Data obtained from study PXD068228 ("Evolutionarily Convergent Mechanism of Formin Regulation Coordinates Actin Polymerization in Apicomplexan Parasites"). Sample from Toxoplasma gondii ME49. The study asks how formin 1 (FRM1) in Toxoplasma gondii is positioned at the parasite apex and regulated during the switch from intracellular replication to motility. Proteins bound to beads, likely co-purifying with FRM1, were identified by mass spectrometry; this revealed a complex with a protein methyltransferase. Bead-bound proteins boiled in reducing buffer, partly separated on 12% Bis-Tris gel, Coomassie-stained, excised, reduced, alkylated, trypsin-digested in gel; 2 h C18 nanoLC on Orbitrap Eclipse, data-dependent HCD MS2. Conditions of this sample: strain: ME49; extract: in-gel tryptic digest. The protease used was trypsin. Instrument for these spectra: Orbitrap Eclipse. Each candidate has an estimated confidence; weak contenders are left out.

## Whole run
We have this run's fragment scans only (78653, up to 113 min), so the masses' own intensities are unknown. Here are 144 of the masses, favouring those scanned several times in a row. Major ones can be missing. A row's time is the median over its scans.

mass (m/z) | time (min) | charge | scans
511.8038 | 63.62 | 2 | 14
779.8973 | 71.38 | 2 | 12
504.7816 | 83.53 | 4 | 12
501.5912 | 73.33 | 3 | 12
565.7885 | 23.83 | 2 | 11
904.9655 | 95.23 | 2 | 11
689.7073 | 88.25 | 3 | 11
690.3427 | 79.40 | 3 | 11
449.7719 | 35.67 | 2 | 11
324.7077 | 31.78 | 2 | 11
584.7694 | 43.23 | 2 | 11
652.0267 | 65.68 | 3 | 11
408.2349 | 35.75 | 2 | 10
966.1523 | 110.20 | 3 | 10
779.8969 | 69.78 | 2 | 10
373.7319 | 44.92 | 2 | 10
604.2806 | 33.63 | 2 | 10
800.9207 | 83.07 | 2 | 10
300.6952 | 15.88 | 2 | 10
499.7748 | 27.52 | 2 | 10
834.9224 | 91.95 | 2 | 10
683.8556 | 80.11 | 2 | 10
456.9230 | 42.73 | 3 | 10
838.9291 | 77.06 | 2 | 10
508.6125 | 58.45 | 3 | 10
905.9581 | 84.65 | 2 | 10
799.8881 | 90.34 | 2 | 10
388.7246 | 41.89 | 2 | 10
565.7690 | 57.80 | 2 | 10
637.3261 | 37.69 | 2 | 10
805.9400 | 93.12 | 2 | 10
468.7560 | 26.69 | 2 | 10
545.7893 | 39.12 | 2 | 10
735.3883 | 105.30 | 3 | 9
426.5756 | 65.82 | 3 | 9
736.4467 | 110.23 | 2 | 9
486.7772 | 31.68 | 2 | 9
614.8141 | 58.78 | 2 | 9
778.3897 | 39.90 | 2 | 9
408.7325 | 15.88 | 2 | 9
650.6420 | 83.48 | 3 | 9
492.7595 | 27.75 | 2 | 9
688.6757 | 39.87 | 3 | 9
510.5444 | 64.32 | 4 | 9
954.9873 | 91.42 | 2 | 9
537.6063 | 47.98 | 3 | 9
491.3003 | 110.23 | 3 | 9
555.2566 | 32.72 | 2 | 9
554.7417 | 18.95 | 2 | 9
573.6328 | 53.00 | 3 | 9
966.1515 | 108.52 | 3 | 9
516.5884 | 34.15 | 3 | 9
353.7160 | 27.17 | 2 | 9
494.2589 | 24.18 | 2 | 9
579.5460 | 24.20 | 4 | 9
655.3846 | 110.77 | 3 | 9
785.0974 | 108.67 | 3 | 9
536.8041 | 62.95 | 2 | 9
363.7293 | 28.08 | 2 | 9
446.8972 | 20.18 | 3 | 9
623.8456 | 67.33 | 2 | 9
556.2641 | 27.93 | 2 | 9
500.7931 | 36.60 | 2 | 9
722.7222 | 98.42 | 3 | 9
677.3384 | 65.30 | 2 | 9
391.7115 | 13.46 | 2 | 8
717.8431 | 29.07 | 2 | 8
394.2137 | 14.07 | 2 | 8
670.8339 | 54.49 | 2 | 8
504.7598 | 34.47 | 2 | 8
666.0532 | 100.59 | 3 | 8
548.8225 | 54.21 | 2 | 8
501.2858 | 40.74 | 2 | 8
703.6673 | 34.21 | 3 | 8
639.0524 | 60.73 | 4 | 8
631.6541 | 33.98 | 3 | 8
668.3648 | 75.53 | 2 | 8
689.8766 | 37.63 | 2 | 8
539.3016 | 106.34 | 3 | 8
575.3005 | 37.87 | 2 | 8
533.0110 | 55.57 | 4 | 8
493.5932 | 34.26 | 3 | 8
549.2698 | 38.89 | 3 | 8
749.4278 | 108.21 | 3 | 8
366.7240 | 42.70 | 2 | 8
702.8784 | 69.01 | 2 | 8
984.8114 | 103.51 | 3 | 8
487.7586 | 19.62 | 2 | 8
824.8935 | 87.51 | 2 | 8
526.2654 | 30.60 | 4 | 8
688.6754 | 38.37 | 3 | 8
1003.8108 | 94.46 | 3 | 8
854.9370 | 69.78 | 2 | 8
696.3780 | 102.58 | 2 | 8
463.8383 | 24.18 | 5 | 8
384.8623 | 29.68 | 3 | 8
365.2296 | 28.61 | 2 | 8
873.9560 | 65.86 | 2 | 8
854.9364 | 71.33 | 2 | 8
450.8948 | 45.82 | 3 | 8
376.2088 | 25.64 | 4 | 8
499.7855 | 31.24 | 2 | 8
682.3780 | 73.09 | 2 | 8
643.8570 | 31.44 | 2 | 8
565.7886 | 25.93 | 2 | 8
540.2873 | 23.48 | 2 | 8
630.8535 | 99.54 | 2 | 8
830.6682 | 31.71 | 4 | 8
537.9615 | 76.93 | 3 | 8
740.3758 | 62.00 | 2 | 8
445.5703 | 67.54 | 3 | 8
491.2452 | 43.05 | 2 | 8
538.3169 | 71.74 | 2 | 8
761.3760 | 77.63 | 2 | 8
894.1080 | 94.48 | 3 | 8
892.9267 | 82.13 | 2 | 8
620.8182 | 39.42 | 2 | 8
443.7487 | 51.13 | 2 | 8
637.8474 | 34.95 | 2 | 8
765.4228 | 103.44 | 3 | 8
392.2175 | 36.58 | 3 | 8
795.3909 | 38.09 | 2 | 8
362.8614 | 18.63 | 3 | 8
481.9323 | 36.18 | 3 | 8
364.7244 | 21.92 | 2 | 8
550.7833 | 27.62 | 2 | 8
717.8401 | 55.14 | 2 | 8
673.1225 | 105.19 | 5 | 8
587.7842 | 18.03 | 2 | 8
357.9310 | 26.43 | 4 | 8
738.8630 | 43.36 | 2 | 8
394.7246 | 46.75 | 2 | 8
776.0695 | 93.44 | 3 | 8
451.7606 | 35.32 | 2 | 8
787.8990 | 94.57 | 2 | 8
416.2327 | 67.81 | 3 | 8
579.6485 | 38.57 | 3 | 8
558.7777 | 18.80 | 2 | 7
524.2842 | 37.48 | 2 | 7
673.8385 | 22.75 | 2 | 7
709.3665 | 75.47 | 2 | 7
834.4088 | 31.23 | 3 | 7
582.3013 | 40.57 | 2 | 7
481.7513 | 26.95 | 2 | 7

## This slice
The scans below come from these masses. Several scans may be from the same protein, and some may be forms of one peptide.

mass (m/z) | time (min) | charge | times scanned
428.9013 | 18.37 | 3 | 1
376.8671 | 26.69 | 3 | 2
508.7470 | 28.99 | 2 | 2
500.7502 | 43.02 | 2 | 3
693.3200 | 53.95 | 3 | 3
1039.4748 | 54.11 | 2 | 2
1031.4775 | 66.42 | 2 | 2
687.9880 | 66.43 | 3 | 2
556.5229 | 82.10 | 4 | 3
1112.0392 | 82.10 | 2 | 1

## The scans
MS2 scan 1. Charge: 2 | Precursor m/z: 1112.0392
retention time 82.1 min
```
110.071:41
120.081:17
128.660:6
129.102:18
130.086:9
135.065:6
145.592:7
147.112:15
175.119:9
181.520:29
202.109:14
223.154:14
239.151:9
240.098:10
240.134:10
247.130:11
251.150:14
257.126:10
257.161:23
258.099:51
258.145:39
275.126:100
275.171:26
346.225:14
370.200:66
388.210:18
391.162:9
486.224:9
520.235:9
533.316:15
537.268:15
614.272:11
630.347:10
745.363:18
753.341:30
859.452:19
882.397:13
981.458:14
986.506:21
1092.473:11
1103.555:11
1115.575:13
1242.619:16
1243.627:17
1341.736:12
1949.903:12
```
Annotated peaks: 147.112 (y1 +K) | 275.171 (y2 +Q) | 537.268 (y4 +FD) | 753.341 (y6 +SE) | 882.397 (y7 +E) | 981.458 (y8 +V) | 275.126 (b2 +HH) | 388.210 (b3 +L) | 745.363 (b6 +IED) | 986.506 (b8 +LQ) | 1242.619 (b10 +QQ) | 129.102 (y1-H2O) | 130.086 (y1-NH3) | 257.161 (y2-H2O) | 258.145 (y2-NH3) | 520.235 (y4-NH3) | 1092.473 (y9-NH3) | 370.200 (b3-H2O) | 247.130 (a2) | 223.154 (int. HL-CO) | 251.150 (int. HL) | 257.126 (int. QQ) | 391.162 (int. FDQ) | 110.071 (imm H) | 120.081 (imm F) | 1243.627 (b10 iso1)
ID: HHLIEDLQQQVESEFDQK
Probability correct: 0.99
Competing matches: nothing close

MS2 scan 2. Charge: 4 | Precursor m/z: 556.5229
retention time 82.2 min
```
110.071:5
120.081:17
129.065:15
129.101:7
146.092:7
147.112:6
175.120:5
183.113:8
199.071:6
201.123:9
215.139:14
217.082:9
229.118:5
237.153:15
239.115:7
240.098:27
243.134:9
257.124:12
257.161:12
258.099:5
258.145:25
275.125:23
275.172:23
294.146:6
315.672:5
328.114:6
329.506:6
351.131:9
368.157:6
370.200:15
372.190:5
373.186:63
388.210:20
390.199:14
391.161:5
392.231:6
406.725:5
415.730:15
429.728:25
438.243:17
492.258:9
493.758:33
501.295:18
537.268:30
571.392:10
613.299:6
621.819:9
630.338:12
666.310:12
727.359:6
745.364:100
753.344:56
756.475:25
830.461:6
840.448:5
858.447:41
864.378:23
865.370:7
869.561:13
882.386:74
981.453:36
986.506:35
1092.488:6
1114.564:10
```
Same neutral mass as scan 1, in a different charge state and at about the same time. The peaks in common include scan 1's b6, b8, y1, y2, y4, y6, y7 and y8.
Annotated peaks: 147.112 (y1 +K) | 275.172 (y2 +Q) | 390.199 (y3 +D) | 537.268 (y4 +F) | 666.310 (y5 +E) | 753.344 (y6 +S) | 882.386 (y7 +E) | 981.453 (y8 +V) | 275.125 (b2 +HH) | 388.210 (b3 +L) | 501.295 (b4 +I) | 630.338 (b5 +E) | 315.672 (b5(2+)) | 745.364 (b6 +D) | 373.186 (b6(2+)) | 858.447 (b7 +L) | 429.728 (b7(2+)) | 986.506 (b8 +Q) | 493.758 (b8(2+)) | 329.506 (b8(3+)) | 1114.564 (b9 +Q) | 372.190 (b9(3+)) | 621.819 (b10(2+) +Q) | 129.101 (y1-H2O) | 257.161 (y2-H2O) | 258.145 (y2-NH3) | 864.378 (y7-H2O) | 1092.488 (y9-NH3) | 370.200 (b3-H2O) | 727.359 (b6-H2O) | 613.299 (b10-NH3(2+)) | 199.071 (int. ES-H2O) | 201.123 (int. DL-CO) | 215.139 (int. IE-CO) | 217.082 (int. ES) | 229.118 (int. DL) | 243.134 (int. IE) | 257.124 (int. QQ) | 391.161 (int. FDQ) | 110.071 (imm H) | 120.081 (imm F)
ID: HHLIEDLQQQVESEFDQK
Probability correct: 0.99
Competing matches: nothing close

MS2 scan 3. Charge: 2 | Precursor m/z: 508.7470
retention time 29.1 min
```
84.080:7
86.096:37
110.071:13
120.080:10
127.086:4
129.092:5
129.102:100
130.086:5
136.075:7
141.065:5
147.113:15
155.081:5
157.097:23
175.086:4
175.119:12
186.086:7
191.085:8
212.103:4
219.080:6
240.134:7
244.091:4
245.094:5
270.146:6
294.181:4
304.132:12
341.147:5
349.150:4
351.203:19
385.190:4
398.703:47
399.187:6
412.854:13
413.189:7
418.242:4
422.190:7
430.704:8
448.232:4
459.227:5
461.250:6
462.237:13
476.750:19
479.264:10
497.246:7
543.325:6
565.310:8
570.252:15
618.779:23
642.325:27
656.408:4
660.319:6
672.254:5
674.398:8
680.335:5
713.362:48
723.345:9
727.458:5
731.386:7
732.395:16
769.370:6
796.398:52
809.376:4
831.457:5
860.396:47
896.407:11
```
Annotated peaks: 147.113 (y1 +K) | 294.181 (y2 +F) | 351.203 (y3 +G) | 479.264 (y4 +Q) | 240.134 (y4(2+)) | 642.325 (y5 +Y) | 713.362 (y6 +A) | 860.396 (y7 +M[Oxidation]) | 430.704 (y7(2+)) | 157.097 (b2 +GV) | 304.132 (b3 +M[Oxidation]) | 130.086 (y1-NH3) | 461.250 (y4-H2O) | 462.237 (y4-NH3) | 796.398 (y7-CH4SO) | 398.703 (y7-CH4SO(2+)) | 422.190 (y7-NH3(2+)) | 129.102 (a2) | 476.750 (prec-CH4SO(2+)) | 186.086 (int. QG) | 191.085 (int. M[Oxidation]A-CO) | 219.080 (int. M[Oxidation]A) | 349.150 (int. YQG) | 84.080 (imm K-NH3) | 120.080 (imm F) | 136.075 (imm Y)
ID: GVM[Oxidation]AYQGFK
Probability correct: 0.99
Competing matches: nothing close

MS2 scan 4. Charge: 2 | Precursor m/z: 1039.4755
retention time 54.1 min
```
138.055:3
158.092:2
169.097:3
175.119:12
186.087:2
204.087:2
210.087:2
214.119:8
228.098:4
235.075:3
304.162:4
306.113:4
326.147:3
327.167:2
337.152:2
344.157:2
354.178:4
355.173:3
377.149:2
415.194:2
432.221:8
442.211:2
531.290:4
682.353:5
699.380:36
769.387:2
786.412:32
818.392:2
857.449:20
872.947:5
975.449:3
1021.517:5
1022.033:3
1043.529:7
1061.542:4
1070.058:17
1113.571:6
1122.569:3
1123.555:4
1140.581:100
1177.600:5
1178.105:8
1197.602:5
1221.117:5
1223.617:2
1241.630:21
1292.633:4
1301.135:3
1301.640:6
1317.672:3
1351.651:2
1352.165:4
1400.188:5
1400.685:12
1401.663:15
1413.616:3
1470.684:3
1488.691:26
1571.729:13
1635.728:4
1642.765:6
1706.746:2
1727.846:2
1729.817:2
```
Annotated peaks: 175.119 (y1 +R) | 304.162 (y2 +E) | 432.221 (y3 +Q) | 531.290 (y4 +V) | 699.380 (y6 +PA) | 786.412 (y7 +S) | 857.449 (y8 +A) | 1043.529 (y9 +W) | 1140.581 (y10 +P) | 1241.630 (y11 +T) | 1401.663 (y12 +C[Carbamidomethyl]) | 1488.691 (y13 +S) | 1635.728 (y14 +M[Oxidation]) | 214.119 (b2 +VN) | 158.092 (y1-NH3) | 415.194 (y3-NH3) | 682.353 (y6-NH3) | 769.387 (y7-NH3) | 1122.569 (y10-H2O) | 1123.555 (y10-NH3) | 1223.617 (y11-H2O) | 1470.684 (y13-H2O) | 1571.729 (y14-CH4SO) | 1642.765 (y15-CH4SO) | 354.178 (b4-H2O) | 169.097 (int. PA) | 186.087 (int. NA) | 235.075 (int. M[Oxidation]S) | 306.113 (int. SAM[Oxidation]) | 327.167 (int. ASPA) | 344.157 (int. NASA) | 377.149 (int. ASAM[Oxidation]) | 442.211 (int. PWAS)
ID: VNASAM[Oxidation]SC[Carbamidomethyl]TPWASPAVQER
Probability correct: 0.99
Competing matches: nothing close

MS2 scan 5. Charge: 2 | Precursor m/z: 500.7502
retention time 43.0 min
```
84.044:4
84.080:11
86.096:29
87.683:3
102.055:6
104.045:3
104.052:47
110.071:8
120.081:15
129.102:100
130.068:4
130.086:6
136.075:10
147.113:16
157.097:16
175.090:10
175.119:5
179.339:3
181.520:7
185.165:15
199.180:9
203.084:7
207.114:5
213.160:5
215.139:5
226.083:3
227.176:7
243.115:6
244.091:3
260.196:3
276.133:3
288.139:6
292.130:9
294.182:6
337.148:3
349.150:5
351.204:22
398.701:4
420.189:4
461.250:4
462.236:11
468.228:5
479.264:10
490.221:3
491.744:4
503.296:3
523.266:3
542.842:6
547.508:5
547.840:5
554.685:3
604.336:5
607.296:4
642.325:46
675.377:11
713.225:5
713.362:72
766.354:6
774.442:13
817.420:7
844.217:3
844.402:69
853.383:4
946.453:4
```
Against scan 3, this peptide measures about 15.99 Da lighter. Recurring here: that scan's b2, y1, y2, y3, y4, y5 and y6. Moved by the same mass: scan 3's b3 to 288.139, y7 to 844.402.
Annotated peaks: 147.113 (y1 +K) | 294.182 (y2 +F) | 351.204 (y3 +G) | 479.264 (y4 +Q) | 642.325 (y5 +Y) | 713.362 (y6 +A) | 844.402 (y7 +M) | 157.097 (b2 +GV) | 288.139 (b3 +M) | 130.086 (y1-NH3) | 461.250 (y4-H2O) | 462.236 (y4-NH3) | 129.102 (a2) | 491.744 (prec-H2O(2+)) | 175.090 (int. MA-CO) | 203.084 (int. MA) | 292.130 (int. YQ) | 349.150 (int. YQG) | 420.189 (int. AYQG) | 84.044 (imm Q-NH3) | 84.080 (imm K-NH3) | 104.052 (imm M) | 120.081 (imm F) | 136.075 (imm Y)
ID: GVMAYQGFK
Probability correct: 0.99
Competing matches: nothing close

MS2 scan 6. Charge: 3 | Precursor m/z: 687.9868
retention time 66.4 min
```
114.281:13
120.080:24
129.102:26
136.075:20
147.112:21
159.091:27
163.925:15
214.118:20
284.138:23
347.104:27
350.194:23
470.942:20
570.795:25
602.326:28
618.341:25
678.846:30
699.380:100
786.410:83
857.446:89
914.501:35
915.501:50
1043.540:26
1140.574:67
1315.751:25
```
Against scan 4, this peptide measures about 16.00 Da lighter. Recurring here: scan 4's b2, y6, y7, y8, y9 and y10.
Annotated peaks: 602.326 (y5) | 699.380 (y6 +P) | 350.194 (y6(2+)) | 786.410 (y7 +S) | 857.446 (y8 +A) | 1043.540 (y9 +W) | 1140.574 (y10 +P) | 570.795 (y10(2+)) | 214.118 (b2 +VN) | 284.138 (int. PW) | 159.091 (imm W)
ID: VNASAMSC[Carbamidomethyl]TPWASPAVQER
Probability correct: 0.90
Competing matches: nothing close

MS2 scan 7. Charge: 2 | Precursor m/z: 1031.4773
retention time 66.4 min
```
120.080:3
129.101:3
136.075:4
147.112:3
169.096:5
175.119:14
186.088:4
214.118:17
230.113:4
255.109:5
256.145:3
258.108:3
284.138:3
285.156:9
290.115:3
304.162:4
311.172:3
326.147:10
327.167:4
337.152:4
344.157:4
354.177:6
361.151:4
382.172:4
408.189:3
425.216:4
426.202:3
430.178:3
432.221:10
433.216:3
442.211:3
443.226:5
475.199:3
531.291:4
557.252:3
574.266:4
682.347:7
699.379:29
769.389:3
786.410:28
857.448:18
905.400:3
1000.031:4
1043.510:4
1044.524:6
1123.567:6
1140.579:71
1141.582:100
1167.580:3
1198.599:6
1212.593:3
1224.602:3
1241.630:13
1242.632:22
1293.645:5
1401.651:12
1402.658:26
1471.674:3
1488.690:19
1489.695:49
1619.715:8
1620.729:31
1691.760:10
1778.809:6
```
Same neutral mass as scan 6, at another charge and at about the same time. The peaks in common include scan 6's b2, y6, y7, y8 and y10.
Annotated peaks: 175.119 (y1 +R) | 304.162 (y2 +E) | 432.221 (y3 +Q) | 531.291 (y4 +V) | 699.379 (y6 +PA) | 786.410 (y7 +S) | 857.448 (y8 +A) | 1140.579 (y10 +PW) | 1241.630 (y11 +T) | 1401.651 (y12 +C[Carbamidomethyl]) | 1488.690 (y13 +S) | 1619.715 (y14 +M) | 214.118 (b2 +VN) | 285.156 (b3 +A) | 443.226 (b5 +SA) | 574.266 (b6 +M) | 682.347 (y6-NH3) | 769.389 (y7-NH3) | 1224.602 (y11-NH3) | 1471.674 (y13-NH3) | 354.177 (b4-H2O) | 425.216 (b5-H2O) | 426.202 (b5-NH3) | 169.096 (int. PA) | 186.088 (int. NA) | 230.113 (int. ASA) | 256.145 (int. PW-CO) | 258.108 (int. QE) | 284.138 (int. PW) | 290.115 (int. SAM) | 327.167 (int. ASPA) | 344.157 (int. NASA) | 361.151 (int. ASAM) | 442.211 (int. PWAS) | 1141.582 (y10 iso1)
ID: VNASAMSC[Carbamidomethyl]TPWASPAVQER
Probability correct: 0.99
Competing matches: nothing close

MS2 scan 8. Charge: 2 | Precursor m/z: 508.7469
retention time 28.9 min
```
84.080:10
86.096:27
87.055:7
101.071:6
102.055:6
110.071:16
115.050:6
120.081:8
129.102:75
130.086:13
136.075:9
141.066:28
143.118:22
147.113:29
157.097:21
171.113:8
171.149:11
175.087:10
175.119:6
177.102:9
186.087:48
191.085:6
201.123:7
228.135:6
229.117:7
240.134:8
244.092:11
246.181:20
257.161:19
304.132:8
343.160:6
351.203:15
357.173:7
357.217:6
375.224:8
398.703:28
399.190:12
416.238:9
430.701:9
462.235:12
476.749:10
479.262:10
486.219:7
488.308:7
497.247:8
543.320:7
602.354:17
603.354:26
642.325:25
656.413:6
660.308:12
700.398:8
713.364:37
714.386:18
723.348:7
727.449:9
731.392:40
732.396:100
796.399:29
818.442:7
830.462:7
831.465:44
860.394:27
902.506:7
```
The same precursor as scan 3 and at about the same time. The peaks in common include that scan's y1, y3, y4, y4(2+), y5, y6, y7 and y7(2+).
Annotated peaks: 147.113 (y1 +K) | 351.203 (y3 +GF) | 479.262 (y4 +Q) | 240.134 (y4(2+)) | 642.325 (y5 +Y) | 713.364 (y6 +A) | 860.394 (y7 +M[Oxidation]) | 430.701 (y7(2+)) | 157.097 (b2 +GV) | 304.132 (b3 +M[Oxidation]) | 130.086 (y1-NH3) | 462.235 (y4-NH3) | 796.399 (y7-CH4SO) | 398.703 (y7-CH4SO(2+)) | 129.102 (a2) | 476.749 (prec-CH4SO(2+)) | 84.080 (imm K-NH3) | 101.071 (imm Q) | 120.081 (imm F) | 136.075 (imm Y)
ID: GVM[Oxidation]AYQGFK
Probability correct: 0.99
Competing matches: nothing close
Apparently also in the isolation window: GGAVENLEVK, charge 2, m/z 508.28; its peaks: 115.050 (b2) | 186.087 (b3) | 246.181 (y2) | 375.224 (y3) | 488.308 (y4) | 602.354 (y5) | 731.392 (y6) | 830.462 (y7)

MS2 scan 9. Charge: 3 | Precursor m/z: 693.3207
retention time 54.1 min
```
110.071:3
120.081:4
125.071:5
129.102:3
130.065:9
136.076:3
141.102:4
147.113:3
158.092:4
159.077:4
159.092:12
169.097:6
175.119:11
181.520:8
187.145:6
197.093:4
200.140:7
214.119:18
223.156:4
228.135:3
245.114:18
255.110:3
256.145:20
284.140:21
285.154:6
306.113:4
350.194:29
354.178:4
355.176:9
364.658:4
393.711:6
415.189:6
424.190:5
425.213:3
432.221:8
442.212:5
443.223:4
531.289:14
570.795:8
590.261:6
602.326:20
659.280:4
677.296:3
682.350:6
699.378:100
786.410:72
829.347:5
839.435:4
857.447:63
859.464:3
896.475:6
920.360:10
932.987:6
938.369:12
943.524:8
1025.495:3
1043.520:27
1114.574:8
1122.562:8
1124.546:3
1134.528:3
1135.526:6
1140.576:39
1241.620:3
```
Same neutral mass as scan 4, in a different charge state and at about the same time. Recurring here: scan 4's y3, y4, y6, y7, y8, y9, y10 and y11.
Annotated peaks: 175.119 (y1 +R) | 432.221 (y3 +QE) | 531.289 (y4 +V) | 602.326 (y5 +A) | 699.378 (y6 +P) | 350.194 (y6(2+)) | 786.410 (y7 +S) | 393.711 (y7(2+)) | 857.447 (y8 +A) | 1043.520 (y9 +W) | 1140.576 (y10 +P) | 570.795 (y10(2+)) | 1241.620 (y11 +T) | 214.119 (b2 +VN) | 285.154 (b3 +A) | 443.223 (b5 +SA) | 590.261 (b6 +M[Oxidation]) | 677.296 (b7 +S) | 938.369 (b9 +C[Carbamidomethyl]T) | 158.092 (y1-NH3) | 415.189 (y3-NH3) | 682.350 (y6-NH3) | 839.435 (y8-H2O) | 1122.562 (y10-H2O) | 197.093 (b2-NH3) | 354.178 (b4-H2O) | 425.213 (b5-H2O) | 659.280 (b7-H2O) | 920.360 (b9-H2O) | 141.102 (int. PA-CO) | 159.077 (int. AS) | 169.097 (int. PA) | 200.140 (int. VQ-CO) | 228.135 (int. VQ) | 256.145 (int. PW-CO) | 284.140 (int. PW) | 306.113 (int. SAM[Oxidation]) | 355.176 (int. PWA) | 159.092 (imm W)
ID: VNASAM[Oxidation]SC[Carbamidomethyl]TPWASPAVQER
Probability correct: 0.99
Competing matches: nothing close

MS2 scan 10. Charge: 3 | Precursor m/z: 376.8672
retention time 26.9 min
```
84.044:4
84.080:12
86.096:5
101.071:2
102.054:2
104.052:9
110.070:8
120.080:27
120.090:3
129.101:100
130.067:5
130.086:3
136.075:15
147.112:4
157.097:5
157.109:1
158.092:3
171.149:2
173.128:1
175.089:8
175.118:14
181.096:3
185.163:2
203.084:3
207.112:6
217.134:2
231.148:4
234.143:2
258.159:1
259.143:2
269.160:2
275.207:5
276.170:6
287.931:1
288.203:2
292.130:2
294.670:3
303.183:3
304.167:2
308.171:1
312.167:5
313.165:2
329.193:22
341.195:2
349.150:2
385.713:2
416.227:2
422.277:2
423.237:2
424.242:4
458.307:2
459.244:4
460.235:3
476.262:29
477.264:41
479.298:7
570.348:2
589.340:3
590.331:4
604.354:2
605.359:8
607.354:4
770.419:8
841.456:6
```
Relative to scan 5, the neutral mass is about 128.09 Da heavier. Recurring here: that scan's b2 and y1. Moved by the same mass: scan 5's y2 to 422.277 (y3 here), y3 to 479.298 (y4 here), y4 to 607.354 (y5 here), y5 to 770.419 (y6 here), y6 to 841.456 (y7 here).
Annotated peaks: 147.112 (y1 +K) | 275.207 (y2 +K) | 422.277 (y3 +F) | 479.298 (y4 +G) | 607.354 (y5 +Q) | 770.419 (y6 +Y) | 385.713 (y6(2+)) | 841.456 (y7 +A) | 157.097 (b2 +GV) | 130.086 (y1-NH3) | 590.331 (y5-NH3) | 129.101 (a2) | 175.089 (int. MA-CO) | 203.084 (int. MA) | 276.170 (int. FK) | 292.130 (int. YQ) | 349.150 (int. YQG) | 84.044 (imm Q-NH3) | 84.080 (imm K-NH3) | 101.071 (imm Q) | 104.052 (imm M) | 120.080 (imm F) | 136.075 (imm Y)
ID: GVMAYQGFKK
Probability correct: 0.99
Competing matches: nothing close

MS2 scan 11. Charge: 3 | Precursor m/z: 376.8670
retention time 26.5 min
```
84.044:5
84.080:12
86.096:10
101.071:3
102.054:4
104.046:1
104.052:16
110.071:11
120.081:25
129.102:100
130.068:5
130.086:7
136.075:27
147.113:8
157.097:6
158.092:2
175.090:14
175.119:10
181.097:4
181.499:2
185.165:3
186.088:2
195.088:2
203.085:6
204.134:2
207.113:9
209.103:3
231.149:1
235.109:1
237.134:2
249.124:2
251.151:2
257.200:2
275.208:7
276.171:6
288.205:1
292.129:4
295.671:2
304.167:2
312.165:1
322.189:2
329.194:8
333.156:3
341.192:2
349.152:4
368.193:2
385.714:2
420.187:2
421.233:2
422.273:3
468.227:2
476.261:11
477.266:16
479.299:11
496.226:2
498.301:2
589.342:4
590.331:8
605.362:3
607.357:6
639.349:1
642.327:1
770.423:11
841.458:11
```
Same precursor as scan 10 and at about the same time. Shared peaks include that scan's y1, y2, y3, y4, y5, y6, y6(2+) and y7.
Annotated peaks: 147.113 (y1 +K) | 275.208 (y2 +K) | 422.273 (y3 +F) | 479.299 (y4 +G) | 607.357 (y5 +Q) | 770.423 (y6 +Y) | 385.714 (y6(2+)) | 841.458 (y7 +A) | 421.233 (y7(2+)) | 157.097 (b2 +GV) | 130.086 (y1-NH3) | 257.200 (y2-H2O) | 590.331 (y5-NH3) | 295.671 (y5-NH3(2+)) | 129.102 (a2) | 158.092 (int. QG-CO) | 175.090 (int. MA-CO) | 186.088 (int. QG) | 203.085 (int. MA) | 207.113 (int. AY-CO) | 235.109 (int. AY) | 276.171 (int. FK) | 292.129 (int. YQ) | 333.156 (int. QGF) | 349.152 (int. YQG) | 420.187 (int. AYQG) | 84.044 (imm Q-NH3) | 84.080 (imm K-NH3) | 101.071 (imm Q) | 104.052 (imm M) | 120.081 (imm F) | 136.075 (imm Y)
ID: GVMAYQGFKK
Probability correct: 0.99
Competing matches: nothing close

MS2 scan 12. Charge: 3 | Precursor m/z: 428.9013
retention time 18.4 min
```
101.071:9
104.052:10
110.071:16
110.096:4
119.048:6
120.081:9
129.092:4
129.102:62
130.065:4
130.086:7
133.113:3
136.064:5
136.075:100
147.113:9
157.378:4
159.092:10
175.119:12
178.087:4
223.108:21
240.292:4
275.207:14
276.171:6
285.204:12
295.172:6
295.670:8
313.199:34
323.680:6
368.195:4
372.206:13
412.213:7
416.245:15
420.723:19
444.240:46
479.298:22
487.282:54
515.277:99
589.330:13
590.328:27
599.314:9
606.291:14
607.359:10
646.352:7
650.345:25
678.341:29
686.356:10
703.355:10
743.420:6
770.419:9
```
Compared with scan 10, the neutral mass is about 156.10 Da heavier. Shared peaks include scan 10's y1, y2, y4, y5 and y6. Shifted by that mass: scan 10's b2 to 313.199 (b3 here).
Annotated peaks: 147.113 (y1 +K) | 275.207 (y2 +K) | 479.298 (y4 +GF) | 607.359 (y5 +Q) | 770.419 (y6 +Y) | 313.199 (b3 +RGV) | 444.240 (b4 +M) | 515.277 (b5 +A) | 678.341 (b6 +Y) | 129.102 (y1-H2O) | 130.086 (y1-NH3) | 590.328 (y5-NH3) | 295.670 (y5-NH3(2+)) | 285.204 (a3) | 416.245 (a4) | 487.282 (a5) | 650.345 (a6) | 276.171 (int. FK) | 101.071 (imm Q) | 104.052 (imm M) | 120.081 (imm F) | 136.075 (imm Y)
ID: RGVMAYQGFKK
Probability correct: 0.99
Competing matches: nothing close

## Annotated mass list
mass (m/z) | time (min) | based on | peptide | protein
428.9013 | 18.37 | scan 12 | RGVMAYQGFKK | ALV3
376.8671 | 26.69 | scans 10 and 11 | GVMAYQGFKK | ALV3
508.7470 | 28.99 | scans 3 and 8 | GVM[Oxidation]AYQGFK | ALV3
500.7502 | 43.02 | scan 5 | GVMAYQGFK | ALV3
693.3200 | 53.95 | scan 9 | VNASAM[Oxidation]SC[Carbamidomethyl]TPWASPAVQER | ALV3
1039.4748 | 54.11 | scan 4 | VNASAM[Oxidation]SC[Carbamidomethyl]TPWASPAVQER | ALV3
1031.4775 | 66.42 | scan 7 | VNASAMSC[Carbamidomethyl]TPWASPAVQER | ALV3
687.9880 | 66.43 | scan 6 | VNASAMSC[Carbamidomethyl]TPWASPAVQER | ALV3
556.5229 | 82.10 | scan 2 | HHLIEDLQQQVESEFDQK | ALV3
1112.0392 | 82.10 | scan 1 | HHLIEDLQQQVESEFDQK | ALV3

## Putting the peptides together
- Scans 1, 2, 3, 4, 5, 6, 7, 8, 9, 10, 11 and 12: 5 peptides of Alveolin domain containing intermediate filament IMC3 (ALV3, A0A125YIN2). These scans cover residues 443-453 and 496-532 of its 538 residues.